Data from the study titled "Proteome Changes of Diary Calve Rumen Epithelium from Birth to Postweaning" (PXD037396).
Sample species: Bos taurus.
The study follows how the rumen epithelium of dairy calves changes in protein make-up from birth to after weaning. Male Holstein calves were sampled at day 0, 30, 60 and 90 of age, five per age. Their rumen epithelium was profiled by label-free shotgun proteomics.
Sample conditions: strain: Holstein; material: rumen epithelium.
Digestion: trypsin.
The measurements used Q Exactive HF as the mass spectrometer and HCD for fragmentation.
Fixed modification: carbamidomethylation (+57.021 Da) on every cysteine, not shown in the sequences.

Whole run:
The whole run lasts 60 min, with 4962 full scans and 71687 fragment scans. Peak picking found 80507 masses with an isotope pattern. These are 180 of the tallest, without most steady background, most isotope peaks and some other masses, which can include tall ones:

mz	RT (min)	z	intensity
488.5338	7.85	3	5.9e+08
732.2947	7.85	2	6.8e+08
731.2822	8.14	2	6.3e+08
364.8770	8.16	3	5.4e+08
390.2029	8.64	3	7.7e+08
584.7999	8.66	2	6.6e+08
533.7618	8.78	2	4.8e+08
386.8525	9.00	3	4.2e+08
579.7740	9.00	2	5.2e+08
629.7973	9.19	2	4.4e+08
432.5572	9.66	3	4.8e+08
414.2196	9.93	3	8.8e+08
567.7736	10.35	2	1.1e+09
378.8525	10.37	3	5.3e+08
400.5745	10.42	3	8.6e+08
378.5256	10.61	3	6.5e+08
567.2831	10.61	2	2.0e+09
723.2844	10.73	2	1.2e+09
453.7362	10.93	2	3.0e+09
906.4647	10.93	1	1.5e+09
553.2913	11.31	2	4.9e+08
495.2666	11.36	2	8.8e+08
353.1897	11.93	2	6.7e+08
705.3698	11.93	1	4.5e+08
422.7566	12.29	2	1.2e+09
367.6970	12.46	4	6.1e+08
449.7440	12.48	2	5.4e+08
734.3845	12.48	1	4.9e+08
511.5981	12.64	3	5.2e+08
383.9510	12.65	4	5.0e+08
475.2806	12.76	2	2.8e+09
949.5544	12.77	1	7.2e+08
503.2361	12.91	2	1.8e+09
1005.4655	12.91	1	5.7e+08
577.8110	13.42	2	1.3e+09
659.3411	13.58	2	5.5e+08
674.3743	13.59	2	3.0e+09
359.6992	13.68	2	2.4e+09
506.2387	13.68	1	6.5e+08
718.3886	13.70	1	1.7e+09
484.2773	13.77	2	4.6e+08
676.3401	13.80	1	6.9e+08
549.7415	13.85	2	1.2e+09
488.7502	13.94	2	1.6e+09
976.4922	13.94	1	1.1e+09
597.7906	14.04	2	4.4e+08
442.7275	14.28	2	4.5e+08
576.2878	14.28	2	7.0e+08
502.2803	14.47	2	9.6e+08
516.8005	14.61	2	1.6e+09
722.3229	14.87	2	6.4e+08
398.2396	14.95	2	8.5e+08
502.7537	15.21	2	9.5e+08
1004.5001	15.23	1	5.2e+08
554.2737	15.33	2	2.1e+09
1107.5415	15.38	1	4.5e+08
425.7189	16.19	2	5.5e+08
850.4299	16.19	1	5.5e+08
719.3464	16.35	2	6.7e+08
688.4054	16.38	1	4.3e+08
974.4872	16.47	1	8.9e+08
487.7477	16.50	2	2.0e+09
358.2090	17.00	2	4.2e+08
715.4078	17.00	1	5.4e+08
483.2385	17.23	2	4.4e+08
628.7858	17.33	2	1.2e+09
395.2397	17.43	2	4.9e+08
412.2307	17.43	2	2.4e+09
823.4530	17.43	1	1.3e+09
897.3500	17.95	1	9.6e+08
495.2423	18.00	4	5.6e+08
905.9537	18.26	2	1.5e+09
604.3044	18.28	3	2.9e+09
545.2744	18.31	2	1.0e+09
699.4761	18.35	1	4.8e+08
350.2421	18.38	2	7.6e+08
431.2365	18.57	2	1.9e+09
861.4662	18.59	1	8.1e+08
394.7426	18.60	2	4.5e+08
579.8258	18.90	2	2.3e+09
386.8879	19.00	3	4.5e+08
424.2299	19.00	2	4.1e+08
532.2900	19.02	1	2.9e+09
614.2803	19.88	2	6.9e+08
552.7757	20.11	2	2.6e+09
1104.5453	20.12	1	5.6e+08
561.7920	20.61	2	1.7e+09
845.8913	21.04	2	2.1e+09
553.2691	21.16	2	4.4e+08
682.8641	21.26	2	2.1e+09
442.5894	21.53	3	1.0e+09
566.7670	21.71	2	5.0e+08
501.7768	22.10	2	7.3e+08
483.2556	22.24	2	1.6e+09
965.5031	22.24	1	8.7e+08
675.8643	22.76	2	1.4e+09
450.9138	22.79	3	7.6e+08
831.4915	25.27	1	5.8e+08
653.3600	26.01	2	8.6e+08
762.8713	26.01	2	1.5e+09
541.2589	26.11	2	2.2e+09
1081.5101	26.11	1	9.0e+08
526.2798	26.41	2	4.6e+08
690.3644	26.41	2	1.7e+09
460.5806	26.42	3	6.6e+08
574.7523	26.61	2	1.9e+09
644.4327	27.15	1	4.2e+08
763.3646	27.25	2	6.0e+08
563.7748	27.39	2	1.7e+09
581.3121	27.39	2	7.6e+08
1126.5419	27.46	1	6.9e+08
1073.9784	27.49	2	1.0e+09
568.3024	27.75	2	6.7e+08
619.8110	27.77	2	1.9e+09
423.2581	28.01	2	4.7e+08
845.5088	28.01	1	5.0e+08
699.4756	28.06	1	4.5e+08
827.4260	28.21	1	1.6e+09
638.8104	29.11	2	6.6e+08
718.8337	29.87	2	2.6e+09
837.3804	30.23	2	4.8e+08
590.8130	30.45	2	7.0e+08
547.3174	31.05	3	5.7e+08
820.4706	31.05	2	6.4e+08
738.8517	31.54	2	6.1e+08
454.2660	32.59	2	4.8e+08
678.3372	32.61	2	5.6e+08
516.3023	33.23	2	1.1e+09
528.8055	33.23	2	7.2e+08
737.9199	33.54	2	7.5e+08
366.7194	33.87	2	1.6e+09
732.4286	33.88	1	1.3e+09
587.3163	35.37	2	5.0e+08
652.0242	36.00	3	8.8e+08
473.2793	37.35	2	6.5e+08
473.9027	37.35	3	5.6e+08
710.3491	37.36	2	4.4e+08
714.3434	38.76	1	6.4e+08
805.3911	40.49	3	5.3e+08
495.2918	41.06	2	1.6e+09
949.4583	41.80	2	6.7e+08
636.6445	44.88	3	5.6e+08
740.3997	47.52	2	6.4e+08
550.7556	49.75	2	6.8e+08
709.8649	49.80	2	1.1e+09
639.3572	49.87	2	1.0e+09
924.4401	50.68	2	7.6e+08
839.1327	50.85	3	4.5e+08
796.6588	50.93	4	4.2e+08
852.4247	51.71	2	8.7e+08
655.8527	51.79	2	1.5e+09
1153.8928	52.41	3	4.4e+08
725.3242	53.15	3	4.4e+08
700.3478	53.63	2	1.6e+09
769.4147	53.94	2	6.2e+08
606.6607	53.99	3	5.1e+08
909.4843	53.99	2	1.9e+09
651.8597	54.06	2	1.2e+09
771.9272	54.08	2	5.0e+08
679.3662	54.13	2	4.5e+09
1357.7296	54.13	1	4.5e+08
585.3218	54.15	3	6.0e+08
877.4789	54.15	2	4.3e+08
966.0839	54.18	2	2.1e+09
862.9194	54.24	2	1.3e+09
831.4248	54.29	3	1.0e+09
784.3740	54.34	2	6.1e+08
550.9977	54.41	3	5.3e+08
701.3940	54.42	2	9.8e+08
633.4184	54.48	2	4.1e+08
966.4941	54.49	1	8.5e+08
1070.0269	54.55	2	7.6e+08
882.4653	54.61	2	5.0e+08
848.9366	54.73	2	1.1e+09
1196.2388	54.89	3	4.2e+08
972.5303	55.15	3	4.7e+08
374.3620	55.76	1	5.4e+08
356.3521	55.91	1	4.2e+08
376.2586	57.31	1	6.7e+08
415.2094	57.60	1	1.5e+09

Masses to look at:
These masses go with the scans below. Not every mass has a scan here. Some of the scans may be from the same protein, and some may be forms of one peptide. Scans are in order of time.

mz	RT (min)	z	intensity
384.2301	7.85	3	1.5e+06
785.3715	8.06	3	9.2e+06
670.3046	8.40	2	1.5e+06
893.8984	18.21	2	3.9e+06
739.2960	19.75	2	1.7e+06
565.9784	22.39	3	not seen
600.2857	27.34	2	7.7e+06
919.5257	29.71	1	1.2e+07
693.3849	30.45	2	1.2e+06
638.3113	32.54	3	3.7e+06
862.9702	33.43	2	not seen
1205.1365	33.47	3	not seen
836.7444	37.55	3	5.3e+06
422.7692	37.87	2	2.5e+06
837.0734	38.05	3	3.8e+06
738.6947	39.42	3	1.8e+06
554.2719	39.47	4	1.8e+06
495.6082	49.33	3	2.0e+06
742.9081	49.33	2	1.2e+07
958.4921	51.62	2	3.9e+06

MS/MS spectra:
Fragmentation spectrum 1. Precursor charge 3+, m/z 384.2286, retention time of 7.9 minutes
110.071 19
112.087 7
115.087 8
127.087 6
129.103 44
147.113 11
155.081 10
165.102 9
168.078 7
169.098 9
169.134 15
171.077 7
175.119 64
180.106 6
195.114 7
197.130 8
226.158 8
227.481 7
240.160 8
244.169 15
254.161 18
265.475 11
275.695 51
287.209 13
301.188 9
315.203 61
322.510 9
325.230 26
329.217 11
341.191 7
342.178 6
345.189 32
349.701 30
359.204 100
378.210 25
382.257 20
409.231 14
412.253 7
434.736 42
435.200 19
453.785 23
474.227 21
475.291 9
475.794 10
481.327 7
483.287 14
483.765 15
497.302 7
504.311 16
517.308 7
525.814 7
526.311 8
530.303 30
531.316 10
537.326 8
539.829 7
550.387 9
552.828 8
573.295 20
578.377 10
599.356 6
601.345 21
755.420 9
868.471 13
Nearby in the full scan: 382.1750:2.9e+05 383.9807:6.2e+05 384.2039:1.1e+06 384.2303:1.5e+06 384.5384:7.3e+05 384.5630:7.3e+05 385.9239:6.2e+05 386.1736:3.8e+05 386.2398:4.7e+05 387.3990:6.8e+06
Best candidate: RPKPVVDPSR (secure)
From: non-specific serine/threonine protein kinase (PAK6, E1BA03)
Annotation:
m/z 175.119: y1
m/z 359.204: y3
m/z 180.106: y3(2+)
m/z 474.227: y4
m/z 573.295: y5
m/z 254.161: b2
m/z 382.257: b3
m/z 240.160: b4(2+)
m/z 578.377: b5
m/z 341.191: y3-H2O
m/z 342.178: y3-NH3
m/z 550.387: a5
m/z 112.087: imm R-NH3

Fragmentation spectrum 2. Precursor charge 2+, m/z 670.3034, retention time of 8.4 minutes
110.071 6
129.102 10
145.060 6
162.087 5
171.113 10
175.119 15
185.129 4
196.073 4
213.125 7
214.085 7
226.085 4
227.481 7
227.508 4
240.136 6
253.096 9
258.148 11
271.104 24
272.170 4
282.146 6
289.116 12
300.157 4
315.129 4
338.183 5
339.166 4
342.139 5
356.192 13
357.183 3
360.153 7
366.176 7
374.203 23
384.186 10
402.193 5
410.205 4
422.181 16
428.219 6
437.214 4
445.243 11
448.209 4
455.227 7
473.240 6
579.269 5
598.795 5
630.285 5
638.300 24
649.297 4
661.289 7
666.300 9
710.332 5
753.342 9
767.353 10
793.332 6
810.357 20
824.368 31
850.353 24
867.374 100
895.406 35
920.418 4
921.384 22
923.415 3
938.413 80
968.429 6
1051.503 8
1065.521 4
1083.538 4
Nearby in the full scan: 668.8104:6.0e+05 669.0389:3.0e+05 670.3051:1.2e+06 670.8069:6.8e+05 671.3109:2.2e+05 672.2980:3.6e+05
Best candidate: GSSGLAGGSSR(+0.98)SCR (probable)
From: Keratin, type I cytoskeletal 17 (KRT17, A1L595) (or a close relative)
Annotation:
m/z 175.119: y1
m/z 422.181: y3
m/z 579.269: y4
m/z 666.300: y5
m/z 753.342: y6
m/z 810.357: y7
m/z 867.374: y8
m/z 938.413: y9
m/z 1051.503: y10
m/z 145.060: b2
m/z 289.116: b4
m/z 402.193: b5
m/z 473.240: b6
m/z 793.332: y7-NH3
m/z 850.353: y8-NH3
m/z 920.418: y9-H2O
m/z 921.384: y9-NH3
m/z 214.085: b3-H2O
m/z 271.104: b4-H2O
m/z 384.186: b5-H2O
m/z 455.227: b6-H2O
m/z 374.203: a5
m/z 445.243: a6
m/z 661.289: precursor-H2O(2+)
m/z 171.113: int(GL)
m/z 185.129: int(LA)
m/z 240.136: int(SGL-H2O)
m/z 258.148: int(SGL)

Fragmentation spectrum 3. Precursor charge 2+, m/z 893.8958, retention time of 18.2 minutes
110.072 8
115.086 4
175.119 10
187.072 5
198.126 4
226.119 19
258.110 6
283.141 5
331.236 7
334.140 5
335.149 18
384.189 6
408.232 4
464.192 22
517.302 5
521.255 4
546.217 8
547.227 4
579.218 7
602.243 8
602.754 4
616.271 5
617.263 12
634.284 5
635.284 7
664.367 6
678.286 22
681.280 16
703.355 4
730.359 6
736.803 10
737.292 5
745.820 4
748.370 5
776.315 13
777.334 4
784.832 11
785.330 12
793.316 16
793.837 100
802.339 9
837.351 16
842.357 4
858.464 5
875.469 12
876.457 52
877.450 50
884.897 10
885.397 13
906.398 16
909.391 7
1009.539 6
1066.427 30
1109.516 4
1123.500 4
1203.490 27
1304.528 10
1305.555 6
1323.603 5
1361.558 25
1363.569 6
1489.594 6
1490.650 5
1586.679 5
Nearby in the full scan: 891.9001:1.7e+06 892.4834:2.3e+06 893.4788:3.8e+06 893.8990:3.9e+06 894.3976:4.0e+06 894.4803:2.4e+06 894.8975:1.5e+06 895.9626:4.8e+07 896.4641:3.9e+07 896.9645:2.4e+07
Best candidate: LSPQGTHCIDVDECR (secure)
From: Latent-transforming growth factor beta-binding protein 4 (LTBP4, A0AAA9T4E5)
Annotation:
m/z 175.119: y1
m/z 335.149: y2
m/z 464.192: y3
m/z 579.218: y4
m/z 678.286: y5
m/z 793.316: y6
m/z 906.398: y7
m/z 1066.427: y8
m/z 1203.490: y9
m/z 602.243: y9(2+)
m/z 1304.528: y10
m/z 1361.558: y11
m/z 681.280: y11(2+)
m/z 1489.594: y12
m/z 1586.679: y13
m/z 793.837: y13(2+)
m/z 837.351: y14(2+)
m/z 1109.516: b10
m/z 1323.603: b12
m/z 736.803: y12-NH3(2+)
m/z 784.832: y13-H2O(2+)
m/z 785.330: y13-NH3(2+)
m/z 703.355: b7-H2O
m/z 884.897: precursor-H2O(2+)
m/z 226.119: int(PQ)
m/z 283.141: int(PQG)
m/z 384.189: int(PQGT)
m/z 110.072: imm H
m/z 885.397: precursor-H2O(2+) iso1

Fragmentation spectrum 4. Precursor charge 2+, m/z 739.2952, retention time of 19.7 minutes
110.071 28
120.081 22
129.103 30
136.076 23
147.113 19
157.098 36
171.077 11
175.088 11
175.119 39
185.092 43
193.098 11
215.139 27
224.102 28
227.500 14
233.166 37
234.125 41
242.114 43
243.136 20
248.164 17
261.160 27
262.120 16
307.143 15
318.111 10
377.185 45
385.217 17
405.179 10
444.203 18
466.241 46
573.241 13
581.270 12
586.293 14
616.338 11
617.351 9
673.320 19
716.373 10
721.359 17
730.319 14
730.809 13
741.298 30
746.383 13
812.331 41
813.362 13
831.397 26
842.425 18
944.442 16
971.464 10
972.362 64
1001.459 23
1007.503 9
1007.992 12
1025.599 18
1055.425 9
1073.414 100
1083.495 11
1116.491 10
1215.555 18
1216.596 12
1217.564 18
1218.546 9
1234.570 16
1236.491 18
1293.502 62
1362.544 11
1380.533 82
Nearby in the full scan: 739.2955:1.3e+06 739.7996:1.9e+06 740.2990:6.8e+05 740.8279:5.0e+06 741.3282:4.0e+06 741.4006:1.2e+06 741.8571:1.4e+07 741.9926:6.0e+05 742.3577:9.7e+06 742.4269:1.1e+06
Best candidate: PSGYTCACDSGFR (secure)
From: Latent-transforming growth factor beta-binding protein 4 (LTBP4, A0AAA9T4E5)
Annotation:
m/z 175.119: y1
m/z 466.241: y4
m/z 581.270: y5
m/z 741.298: y6
m/z 812.331: y7
m/z 972.362: y8
m/z 1073.414: y9
m/z 1236.491: y10
m/z 1293.502: y11
m/z 1380.533: y12
m/z 185.092: b2
m/z 242.114: b3
m/z 405.179: b4
m/z 1362.544: y12-H2O
m/z 224.102: b3-H2O
m/z 157.098: a2
m/z 377.185: a4
m/z 120.081: imm F
m/z 136.076: imm Y

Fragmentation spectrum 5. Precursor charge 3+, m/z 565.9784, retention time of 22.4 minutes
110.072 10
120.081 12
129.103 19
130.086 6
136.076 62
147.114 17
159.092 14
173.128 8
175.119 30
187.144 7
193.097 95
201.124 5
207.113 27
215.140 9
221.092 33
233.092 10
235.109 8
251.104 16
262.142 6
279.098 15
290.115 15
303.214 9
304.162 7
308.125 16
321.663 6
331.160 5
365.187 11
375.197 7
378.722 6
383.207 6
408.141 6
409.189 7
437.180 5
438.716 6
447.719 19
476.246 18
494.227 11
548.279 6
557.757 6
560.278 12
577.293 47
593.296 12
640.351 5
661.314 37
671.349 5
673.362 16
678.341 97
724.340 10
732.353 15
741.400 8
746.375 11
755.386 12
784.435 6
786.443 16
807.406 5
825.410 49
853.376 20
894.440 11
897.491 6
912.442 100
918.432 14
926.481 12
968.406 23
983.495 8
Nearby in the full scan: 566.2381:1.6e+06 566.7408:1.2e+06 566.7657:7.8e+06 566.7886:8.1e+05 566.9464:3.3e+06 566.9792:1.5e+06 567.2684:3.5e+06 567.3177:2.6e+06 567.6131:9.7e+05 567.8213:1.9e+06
Best candidate: KLVEDALGQTSHQLR isolated at M+1 (uncertain)
From: Rho guanine nucleotide exchange factor 37 (ARHGEF37, F1MJ96), if the peptide is right
Annotation:
m/z 175.119: y1
m/z 640.351: y5
m/z 741.400: y6
m/z 926.481: y8
m/z 110.072: imm H

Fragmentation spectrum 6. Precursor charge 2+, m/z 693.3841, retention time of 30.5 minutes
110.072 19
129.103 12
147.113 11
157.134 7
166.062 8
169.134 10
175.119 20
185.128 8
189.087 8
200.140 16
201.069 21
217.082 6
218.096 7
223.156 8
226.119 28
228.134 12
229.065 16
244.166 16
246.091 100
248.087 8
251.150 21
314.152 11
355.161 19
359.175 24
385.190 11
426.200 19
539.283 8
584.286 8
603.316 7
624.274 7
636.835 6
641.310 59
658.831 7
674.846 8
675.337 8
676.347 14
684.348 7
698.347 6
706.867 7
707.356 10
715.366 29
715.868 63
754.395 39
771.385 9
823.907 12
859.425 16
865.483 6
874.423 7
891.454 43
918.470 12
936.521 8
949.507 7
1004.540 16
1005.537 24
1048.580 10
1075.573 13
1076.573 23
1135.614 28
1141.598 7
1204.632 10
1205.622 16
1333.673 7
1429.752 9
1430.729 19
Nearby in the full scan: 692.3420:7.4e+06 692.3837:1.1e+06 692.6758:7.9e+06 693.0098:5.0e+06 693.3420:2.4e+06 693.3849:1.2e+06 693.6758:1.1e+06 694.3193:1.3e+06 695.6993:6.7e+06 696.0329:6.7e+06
Best candidate: LHSVCTLSTVLR (probable)
From: a variant or close relative of Uridine 5'-monophosphate synthase (UMPS, P31754)
Annotation:
m/z 175.119: y1
m/z 949.507: y8
m/z 1048.580: y9
m/z 1135.614: y10
m/z 636.835: y11(2+)
m/z 251.150: b2
m/z 223.156: a2
m/z 110.072: imm H
Likely interfering peptide: MNLASEPQEALHIGSAHNR, 3+, precursor 692.34. Ions: b2 246.091, b3 359.175, y5 584.286, y6 641.310, y7 754.395, y8 891.454, y9 1004.540, y10 1075.573

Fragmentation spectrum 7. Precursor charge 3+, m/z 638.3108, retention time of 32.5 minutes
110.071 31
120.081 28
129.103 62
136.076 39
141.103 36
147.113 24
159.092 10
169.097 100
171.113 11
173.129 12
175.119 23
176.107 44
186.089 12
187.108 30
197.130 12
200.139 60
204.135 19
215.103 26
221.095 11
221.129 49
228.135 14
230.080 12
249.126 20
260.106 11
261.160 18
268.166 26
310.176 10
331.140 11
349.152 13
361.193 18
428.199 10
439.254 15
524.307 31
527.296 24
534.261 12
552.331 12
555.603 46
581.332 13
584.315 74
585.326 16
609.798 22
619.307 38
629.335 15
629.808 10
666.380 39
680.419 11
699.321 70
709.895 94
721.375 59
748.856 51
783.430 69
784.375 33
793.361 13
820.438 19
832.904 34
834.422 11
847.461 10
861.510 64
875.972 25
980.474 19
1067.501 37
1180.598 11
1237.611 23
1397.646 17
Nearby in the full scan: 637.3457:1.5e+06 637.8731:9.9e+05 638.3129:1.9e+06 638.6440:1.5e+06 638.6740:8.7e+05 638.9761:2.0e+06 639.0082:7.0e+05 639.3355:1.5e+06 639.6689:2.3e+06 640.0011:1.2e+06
Best candidate: FTPAVCGLSCVHGPTGPR (secure)
From: Latent-transforming growth factor beta-binding protein 4 (LTBP4, A0AAA9T4E5)
Annotation:
m/z 175.119: y1
m/z 527.296: y5
m/z 584.315: y6
m/z 721.375: y7
m/z 361.193: y7(2+)
m/z 820.438: y8
m/z 980.474: y9
m/z 1067.501: y10
m/z 534.261: y10(2+)
m/z 1180.598: y11
m/z 1237.611: y12
m/z 619.307: y12(2+)
m/z 1397.646: y13
m/z 699.321: y13(2+)
m/z 748.856: y14(2+)
m/z 784.375: y15(2+)
m/z 832.904: y16(2+)
m/z 555.603: y16(3+)
m/z 249.126: b2
m/z 221.129: a2
m/z 268.166: int(PAV)
m/z 428.199: int(PAVC)
m/z 110.071: imm H
m/z 120.081: imm F

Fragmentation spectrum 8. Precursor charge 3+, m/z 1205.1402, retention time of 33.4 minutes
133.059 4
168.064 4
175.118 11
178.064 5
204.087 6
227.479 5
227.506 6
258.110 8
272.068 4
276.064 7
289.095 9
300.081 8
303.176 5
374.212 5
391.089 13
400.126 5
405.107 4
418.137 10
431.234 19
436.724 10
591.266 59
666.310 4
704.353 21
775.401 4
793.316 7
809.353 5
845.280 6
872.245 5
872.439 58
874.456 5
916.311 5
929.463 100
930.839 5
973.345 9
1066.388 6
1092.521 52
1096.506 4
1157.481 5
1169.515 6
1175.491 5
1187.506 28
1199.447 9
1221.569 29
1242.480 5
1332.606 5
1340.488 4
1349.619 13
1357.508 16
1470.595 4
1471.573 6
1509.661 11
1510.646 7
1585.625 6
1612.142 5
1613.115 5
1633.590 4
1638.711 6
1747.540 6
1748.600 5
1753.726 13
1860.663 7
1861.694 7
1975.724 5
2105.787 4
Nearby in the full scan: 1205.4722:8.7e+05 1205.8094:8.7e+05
Best candidate: DCDPGYHAGPEGTCDDIDECQEYGPAICGAQR (secure)
From: Latent-transforming growth factor beta-binding protein 4 (LTBP4, A0AAA9T4E5)
Annotation:
m/z 175.118: y1
m/z 303.176: y2
m/z 374.212: y3
m/z 431.234: y4
m/z 591.266: y5
m/z 704.353: y6
m/z 775.401: y7
m/z 872.439: y8
m/z 436.724: y8(2+)
m/z 929.463: y9
m/z 1092.521: y10
m/z 1221.569: y11
m/z 1349.619: y12
m/z 1509.661: y13
m/z 1638.711: y14
m/z 1753.726: y15
m/z 1612.142: y29(2+)
m/z 276.064: b2
m/z 391.089: b3
m/z 845.280: b7
m/z 916.311: b8
m/z 973.345: b9
m/z 1199.447: b11
m/z 1357.508: b13
m/z 1860.663: b17
m/z 930.839: b17(2+)
m/z 1975.724: b18
m/z 1332.606: y12-NH3
m/z 666.310: y12-H2O(2+)
m/z 258.110: int(QE)
m/z 289.095: int(CQ)
m/z 400.126: int(ECQ-H2O)
m/z 405.107: int(DEC)
m/z 418.137: int(ECQ)

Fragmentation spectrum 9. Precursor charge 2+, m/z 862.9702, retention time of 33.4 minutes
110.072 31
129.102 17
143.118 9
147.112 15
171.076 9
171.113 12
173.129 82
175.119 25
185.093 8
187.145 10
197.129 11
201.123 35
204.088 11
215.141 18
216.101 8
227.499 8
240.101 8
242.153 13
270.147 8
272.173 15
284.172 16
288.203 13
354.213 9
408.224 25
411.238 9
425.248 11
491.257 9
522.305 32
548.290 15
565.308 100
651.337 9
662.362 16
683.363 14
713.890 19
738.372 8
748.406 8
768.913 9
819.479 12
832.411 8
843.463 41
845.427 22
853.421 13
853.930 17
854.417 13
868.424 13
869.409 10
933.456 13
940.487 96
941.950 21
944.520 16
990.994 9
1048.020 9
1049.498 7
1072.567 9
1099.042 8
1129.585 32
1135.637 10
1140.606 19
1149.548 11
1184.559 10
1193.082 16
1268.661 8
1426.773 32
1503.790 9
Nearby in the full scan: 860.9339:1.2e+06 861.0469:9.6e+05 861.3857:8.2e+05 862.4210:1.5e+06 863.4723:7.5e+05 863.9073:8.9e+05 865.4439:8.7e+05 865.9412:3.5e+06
Best candidate: GLQPSLGQTPVTGAVSGR (probable)
From: 2-(3-amino-3-carboxypropyl)histidine synthase subunit 2 (DPH2, Q08DM2)
Annotation:
m/z 175.119: y1
m/z 843.463: y9
m/z 944.520: y10
m/z 1072.567: y11
m/z 1129.585: y12
m/z 565.308: y12(2+)
m/z 1426.773: y15
m/z 713.890: y15(2+)
m/z 171.113: b2
m/z 768.913: y16-H2O(2+)
m/z 143.118: a2

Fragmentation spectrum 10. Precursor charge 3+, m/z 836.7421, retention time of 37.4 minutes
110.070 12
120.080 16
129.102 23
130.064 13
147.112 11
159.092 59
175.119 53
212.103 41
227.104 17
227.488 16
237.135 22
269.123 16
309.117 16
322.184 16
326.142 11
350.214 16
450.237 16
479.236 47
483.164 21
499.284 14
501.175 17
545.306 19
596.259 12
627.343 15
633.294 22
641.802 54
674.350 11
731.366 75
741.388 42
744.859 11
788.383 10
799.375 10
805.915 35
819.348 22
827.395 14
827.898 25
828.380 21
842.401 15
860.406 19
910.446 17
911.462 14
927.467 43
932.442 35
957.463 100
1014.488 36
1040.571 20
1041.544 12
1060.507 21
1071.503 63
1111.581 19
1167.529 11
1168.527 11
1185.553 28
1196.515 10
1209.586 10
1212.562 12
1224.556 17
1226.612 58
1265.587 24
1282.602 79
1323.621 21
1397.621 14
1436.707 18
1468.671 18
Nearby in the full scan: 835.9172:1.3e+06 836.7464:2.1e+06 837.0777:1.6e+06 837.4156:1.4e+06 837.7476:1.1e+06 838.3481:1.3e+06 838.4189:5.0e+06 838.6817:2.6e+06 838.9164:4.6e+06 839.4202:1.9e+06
Best candidate: KIDAAQNWLADPNGGPEGEEQIR (secure)
From: Vinculin (VCL, A0ABI0NNT6)
Annotation:
m/z 175.119: y1
m/z 545.306: y4
m/z 674.350: y5
m/z 731.366: y6
m/z 860.406: y7
m/z 957.463: y8
m/z 479.236: y8(2+)
m/z 1014.488: y9
m/z 1071.503: y10
m/z 1185.553: y11
m/z 1282.602: y12
m/z 641.802: y12(2+)
m/z 1397.621: y13
m/z 1468.671: y14
m/z 499.284: b5
m/z 627.343: b6
m/z 741.388: b7
m/z 927.467: b8
m/z 1040.571: b9
m/z 1111.581: b10
m/z 1226.612: b11
m/z 842.401: y7-H2O
m/z 1167.529: y11-H2O
m/z 1168.527: y11-NH3
m/z 1265.587: y12-NH3
m/z 633.294: y12-NH3(2+)
m/z 932.442: y17-H2O(2+)
m/z 910.446: b8-NH3
m/z 1209.586: b11-NH3
m/z 212.103: int(PN)
m/z 227.104: int(PE)
m/z 269.123: int(PNG)
m/z 159.092: imm W

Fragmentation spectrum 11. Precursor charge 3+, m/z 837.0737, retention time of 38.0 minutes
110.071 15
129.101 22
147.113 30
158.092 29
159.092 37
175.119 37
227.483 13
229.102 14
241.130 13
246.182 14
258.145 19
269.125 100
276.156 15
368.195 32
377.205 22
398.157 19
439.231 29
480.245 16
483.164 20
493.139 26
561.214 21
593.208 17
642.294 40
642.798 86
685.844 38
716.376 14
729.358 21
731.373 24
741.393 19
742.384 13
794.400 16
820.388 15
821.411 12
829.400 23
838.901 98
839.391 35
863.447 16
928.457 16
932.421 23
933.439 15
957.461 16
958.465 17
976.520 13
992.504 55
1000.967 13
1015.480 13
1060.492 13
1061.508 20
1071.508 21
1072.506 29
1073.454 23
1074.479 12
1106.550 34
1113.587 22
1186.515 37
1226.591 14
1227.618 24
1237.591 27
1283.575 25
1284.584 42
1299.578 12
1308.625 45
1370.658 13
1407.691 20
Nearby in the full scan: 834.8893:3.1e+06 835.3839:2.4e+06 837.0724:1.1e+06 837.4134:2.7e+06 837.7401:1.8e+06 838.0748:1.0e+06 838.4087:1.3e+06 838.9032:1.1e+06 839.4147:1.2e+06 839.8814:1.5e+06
Best candidate: KIDAAQNWLADPN(+0.98)GGPEGEEQIR (outside chance) or KIDAAQN(+0.98)WLADPNGGPEGEEQIR (outside chance)
The doubt is over which residue is modified.
From: Vinculin (VCL, A0ABI0NNT6), if the peptide is right
Annotation, assuming the first:
m/z 175.119: y1
m/z 731.373: y6
m/z 957.461: y8
m/z 1071.508: y10
m/z 1186.515: y11
m/z 1283.575: y12
m/z 642.294: y12(2+)
m/z 741.393: b7
m/z 158.092: y1-NH3
m/z 159.092: imm W
m/z 958.465: y8 iso1
m/z 1072.506: y10 iso1

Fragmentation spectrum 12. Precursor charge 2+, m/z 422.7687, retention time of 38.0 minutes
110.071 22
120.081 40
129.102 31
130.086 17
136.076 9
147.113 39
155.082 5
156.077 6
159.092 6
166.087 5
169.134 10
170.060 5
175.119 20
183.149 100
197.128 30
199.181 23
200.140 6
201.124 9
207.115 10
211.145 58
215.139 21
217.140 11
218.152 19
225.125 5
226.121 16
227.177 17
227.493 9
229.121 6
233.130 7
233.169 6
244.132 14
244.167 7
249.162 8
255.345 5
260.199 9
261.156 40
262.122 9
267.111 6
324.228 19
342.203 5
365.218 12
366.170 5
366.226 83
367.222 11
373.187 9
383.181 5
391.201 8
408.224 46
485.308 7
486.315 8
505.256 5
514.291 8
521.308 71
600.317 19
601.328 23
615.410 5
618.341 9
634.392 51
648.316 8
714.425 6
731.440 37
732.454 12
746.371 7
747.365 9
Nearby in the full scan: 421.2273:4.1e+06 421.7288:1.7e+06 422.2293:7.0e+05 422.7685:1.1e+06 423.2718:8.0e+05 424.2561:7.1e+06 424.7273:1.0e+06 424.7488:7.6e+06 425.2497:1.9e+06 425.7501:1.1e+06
Best candidate: LPIIFNK (secure)
From: C1q and TNF related 7 (C1QTNF7, E1B766)
Annotation:
m/z 147.113: y1
m/z 261.156: y2
m/z 408.224: y3
m/z 521.308: y4
m/z 634.392: y5
m/z 731.440: y6
m/z 366.226: y6(2+)
m/z 211.145: b2
m/z 324.228: b3
m/z 129.102: y1-H2O
m/z 130.086: y1-NH3
m/z 244.132: y2-NH3
m/z 391.201: y3-NH3
m/z 714.425: y6-NH3
m/z 183.149: a2
m/z 199.181: int(II-CO)
m/z 227.177: int(II)
m/z 120.081: imm F

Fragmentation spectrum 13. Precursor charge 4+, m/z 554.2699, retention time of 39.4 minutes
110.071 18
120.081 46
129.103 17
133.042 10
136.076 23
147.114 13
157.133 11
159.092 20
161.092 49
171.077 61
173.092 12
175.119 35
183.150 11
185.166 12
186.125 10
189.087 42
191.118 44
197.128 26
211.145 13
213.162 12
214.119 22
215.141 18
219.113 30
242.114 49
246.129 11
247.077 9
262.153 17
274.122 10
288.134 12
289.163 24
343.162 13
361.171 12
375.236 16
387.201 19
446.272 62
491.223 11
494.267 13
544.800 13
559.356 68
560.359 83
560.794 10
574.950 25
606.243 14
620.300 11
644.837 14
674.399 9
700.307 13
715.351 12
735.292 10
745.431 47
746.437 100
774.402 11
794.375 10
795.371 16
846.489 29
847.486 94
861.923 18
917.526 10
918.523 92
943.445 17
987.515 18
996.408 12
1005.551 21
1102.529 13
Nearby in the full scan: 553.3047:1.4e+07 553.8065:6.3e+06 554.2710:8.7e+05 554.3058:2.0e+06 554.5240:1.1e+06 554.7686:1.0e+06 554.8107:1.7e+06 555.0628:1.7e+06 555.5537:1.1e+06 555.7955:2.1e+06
Best candidate: AFLCPLICHN(+0.98)GGVCVKPDR (probable)
From: Latent-transforming growth factor beta-binding protein 4 (LTBP4, A0AAA9T4E5)
Annotation:
m/z 175.119: y1
m/z 387.201: y3
m/z 774.402: y6
m/z 987.515: y9
m/z 1102.529: y10
m/z 620.300: y11(2+)
m/z 700.307: y12(2+)
m/z 861.923: y15(2+)
m/z 574.950: y15(3+)
m/z 219.113: b2
m/z 191.118: a2
m/z 110.071: imm H
m/z 120.081: imm F
m/z 133.042: imm C(cam)

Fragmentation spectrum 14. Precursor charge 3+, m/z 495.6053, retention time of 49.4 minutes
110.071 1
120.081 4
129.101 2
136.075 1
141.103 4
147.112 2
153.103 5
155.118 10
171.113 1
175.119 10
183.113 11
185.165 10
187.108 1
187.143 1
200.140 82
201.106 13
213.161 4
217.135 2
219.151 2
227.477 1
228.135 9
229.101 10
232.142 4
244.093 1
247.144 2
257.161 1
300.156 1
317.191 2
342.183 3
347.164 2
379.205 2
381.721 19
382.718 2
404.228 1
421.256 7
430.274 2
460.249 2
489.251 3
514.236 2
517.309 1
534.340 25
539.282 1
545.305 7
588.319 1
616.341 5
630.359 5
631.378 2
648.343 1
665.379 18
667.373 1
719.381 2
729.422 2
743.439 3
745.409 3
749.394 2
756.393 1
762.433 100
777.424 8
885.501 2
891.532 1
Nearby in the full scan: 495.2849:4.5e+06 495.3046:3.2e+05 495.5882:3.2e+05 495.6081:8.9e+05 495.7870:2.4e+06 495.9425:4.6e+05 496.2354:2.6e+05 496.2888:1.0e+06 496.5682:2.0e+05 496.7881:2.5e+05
Best candidate: VDQLTAQLADLAAR (probable)
From: Vinculin (VCL, A0ABI0NNT6)
Annotation:
m/z 175.119: y1
m/z 317.191: y3
m/z 430.274: y4
m/z 545.305: y5
m/z 616.341: y6
m/z 729.422: y7
m/z 756.393: b7
m/z 300.156: y6-NH3(2+)
m/z 539.282: b5-H2O
m/z 187.108: a2

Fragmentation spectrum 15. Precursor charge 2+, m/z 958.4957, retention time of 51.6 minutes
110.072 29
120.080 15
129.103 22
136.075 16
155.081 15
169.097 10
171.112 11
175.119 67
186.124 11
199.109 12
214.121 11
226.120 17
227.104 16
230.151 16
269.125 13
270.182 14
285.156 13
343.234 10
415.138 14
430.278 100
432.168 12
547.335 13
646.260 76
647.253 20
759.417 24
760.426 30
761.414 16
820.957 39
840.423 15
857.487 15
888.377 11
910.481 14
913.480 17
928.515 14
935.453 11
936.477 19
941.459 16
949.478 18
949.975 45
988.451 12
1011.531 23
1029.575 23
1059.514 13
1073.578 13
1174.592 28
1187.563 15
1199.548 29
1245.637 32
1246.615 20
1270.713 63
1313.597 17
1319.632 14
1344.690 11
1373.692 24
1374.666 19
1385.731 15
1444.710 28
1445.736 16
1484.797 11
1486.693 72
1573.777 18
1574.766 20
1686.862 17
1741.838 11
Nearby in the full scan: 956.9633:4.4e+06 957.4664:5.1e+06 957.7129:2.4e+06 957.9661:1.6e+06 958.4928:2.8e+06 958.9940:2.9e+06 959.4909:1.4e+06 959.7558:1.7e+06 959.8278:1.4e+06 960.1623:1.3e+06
Relative to scan 14, the neutral mass is about 431.18 Da heavier. Recurring here: scan 14's y1 and y4. Shifted by that mass: that scan's b7 to 1187.563 (b10 here).
Best candidate: CDRVDQLTAQLADLAAR (probable)
From: Vinculin (VCL, A0ABI0NNT6)
Annotation:
m/z 175.119: y1
m/z 430.278: y4
m/z 857.487: y8
m/z 928.515: y9
m/z 1029.575: y10
m/z 1270.713: y12
m/z 1385.731: y13
m/z 1484.797: y14
m/z 820.957: y15(2+)
m/z 432.168: b3
m/z 646.260: b5
m/z 988.451: b8
m/z 1187.563: b10
m/z 1486.693: b13
m/z 1741.838: b16
m/z 415.138: b3-NH3
m/z 949.478: precursor-H2O(2+)
m/z 949.975: precursor-NH3(2+)

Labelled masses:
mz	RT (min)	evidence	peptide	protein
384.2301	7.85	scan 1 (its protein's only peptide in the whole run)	RPKPVVDPSR	PAK6 (rests on one peptide)
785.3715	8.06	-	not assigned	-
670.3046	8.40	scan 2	GSSGLAGGSSR(+0.98)SCR	KRT17 (or a close relative)
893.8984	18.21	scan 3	LSPQGTHCIDVDECR	LTBP4
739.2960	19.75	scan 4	PSGYTCACDSGFR	LTBP4
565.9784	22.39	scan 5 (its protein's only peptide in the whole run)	KLVEDALGQTSHQLR isolated at M+1 (uncertain)	ARHGEF37, if the peptide is right (rests on one peptide)
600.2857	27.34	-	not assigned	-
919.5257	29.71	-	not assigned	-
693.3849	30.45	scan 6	LHSVCTLSTVLR	a variant or close relative of UMPS
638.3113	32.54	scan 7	FTPAVCGLSCVHGPTGPR	LTBP4
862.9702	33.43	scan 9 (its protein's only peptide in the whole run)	GLQPSLGQTPVTGAVSGR	DPH2 (rests on one peptide)
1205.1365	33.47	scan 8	DCDPGYHAGPEGTCDDIDECQEYGPAICGAQR	LTBP4
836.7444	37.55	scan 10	KIDAAQNWLADPNGGPEGEEQIR	VCL
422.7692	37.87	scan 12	LPIIFNK	C1QTNF7
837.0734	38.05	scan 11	KIDAAQNWLADPN(+0.98)GGPEGEEQIR (only a guess)	VCL, if the peptide is right
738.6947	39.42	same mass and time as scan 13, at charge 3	AFLCPLICHN(+0.98)GGVCVKPDR	LTBP4
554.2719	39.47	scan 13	AFLCPLICHN(+0.98)GGVCVKPDR	LTBP4
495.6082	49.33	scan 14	VDQLTAQLADLAAR	VCL
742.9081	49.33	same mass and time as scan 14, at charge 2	VDQLTAQLADLAAR	VCL
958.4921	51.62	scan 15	CDRVDQLTAQLADLAAR	VCL

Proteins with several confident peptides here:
- Scans 3, 4, 7, 8 and 13: 5 peptides of Latent-transforming growth factor beta-binding protein 4 (LTBP4, A0AAA9T4E5). These scans cover residues 36-53, 83-101, 494-521 and 918-949 of its 1551 residues.
- Scans 10, 14 and 15: 3 peptides of Vinculin (VCL, A0ABI0NNT6). These scans cover residues 387-409 and 545-561 of its 1181 residues. Scan 11 may belong here too.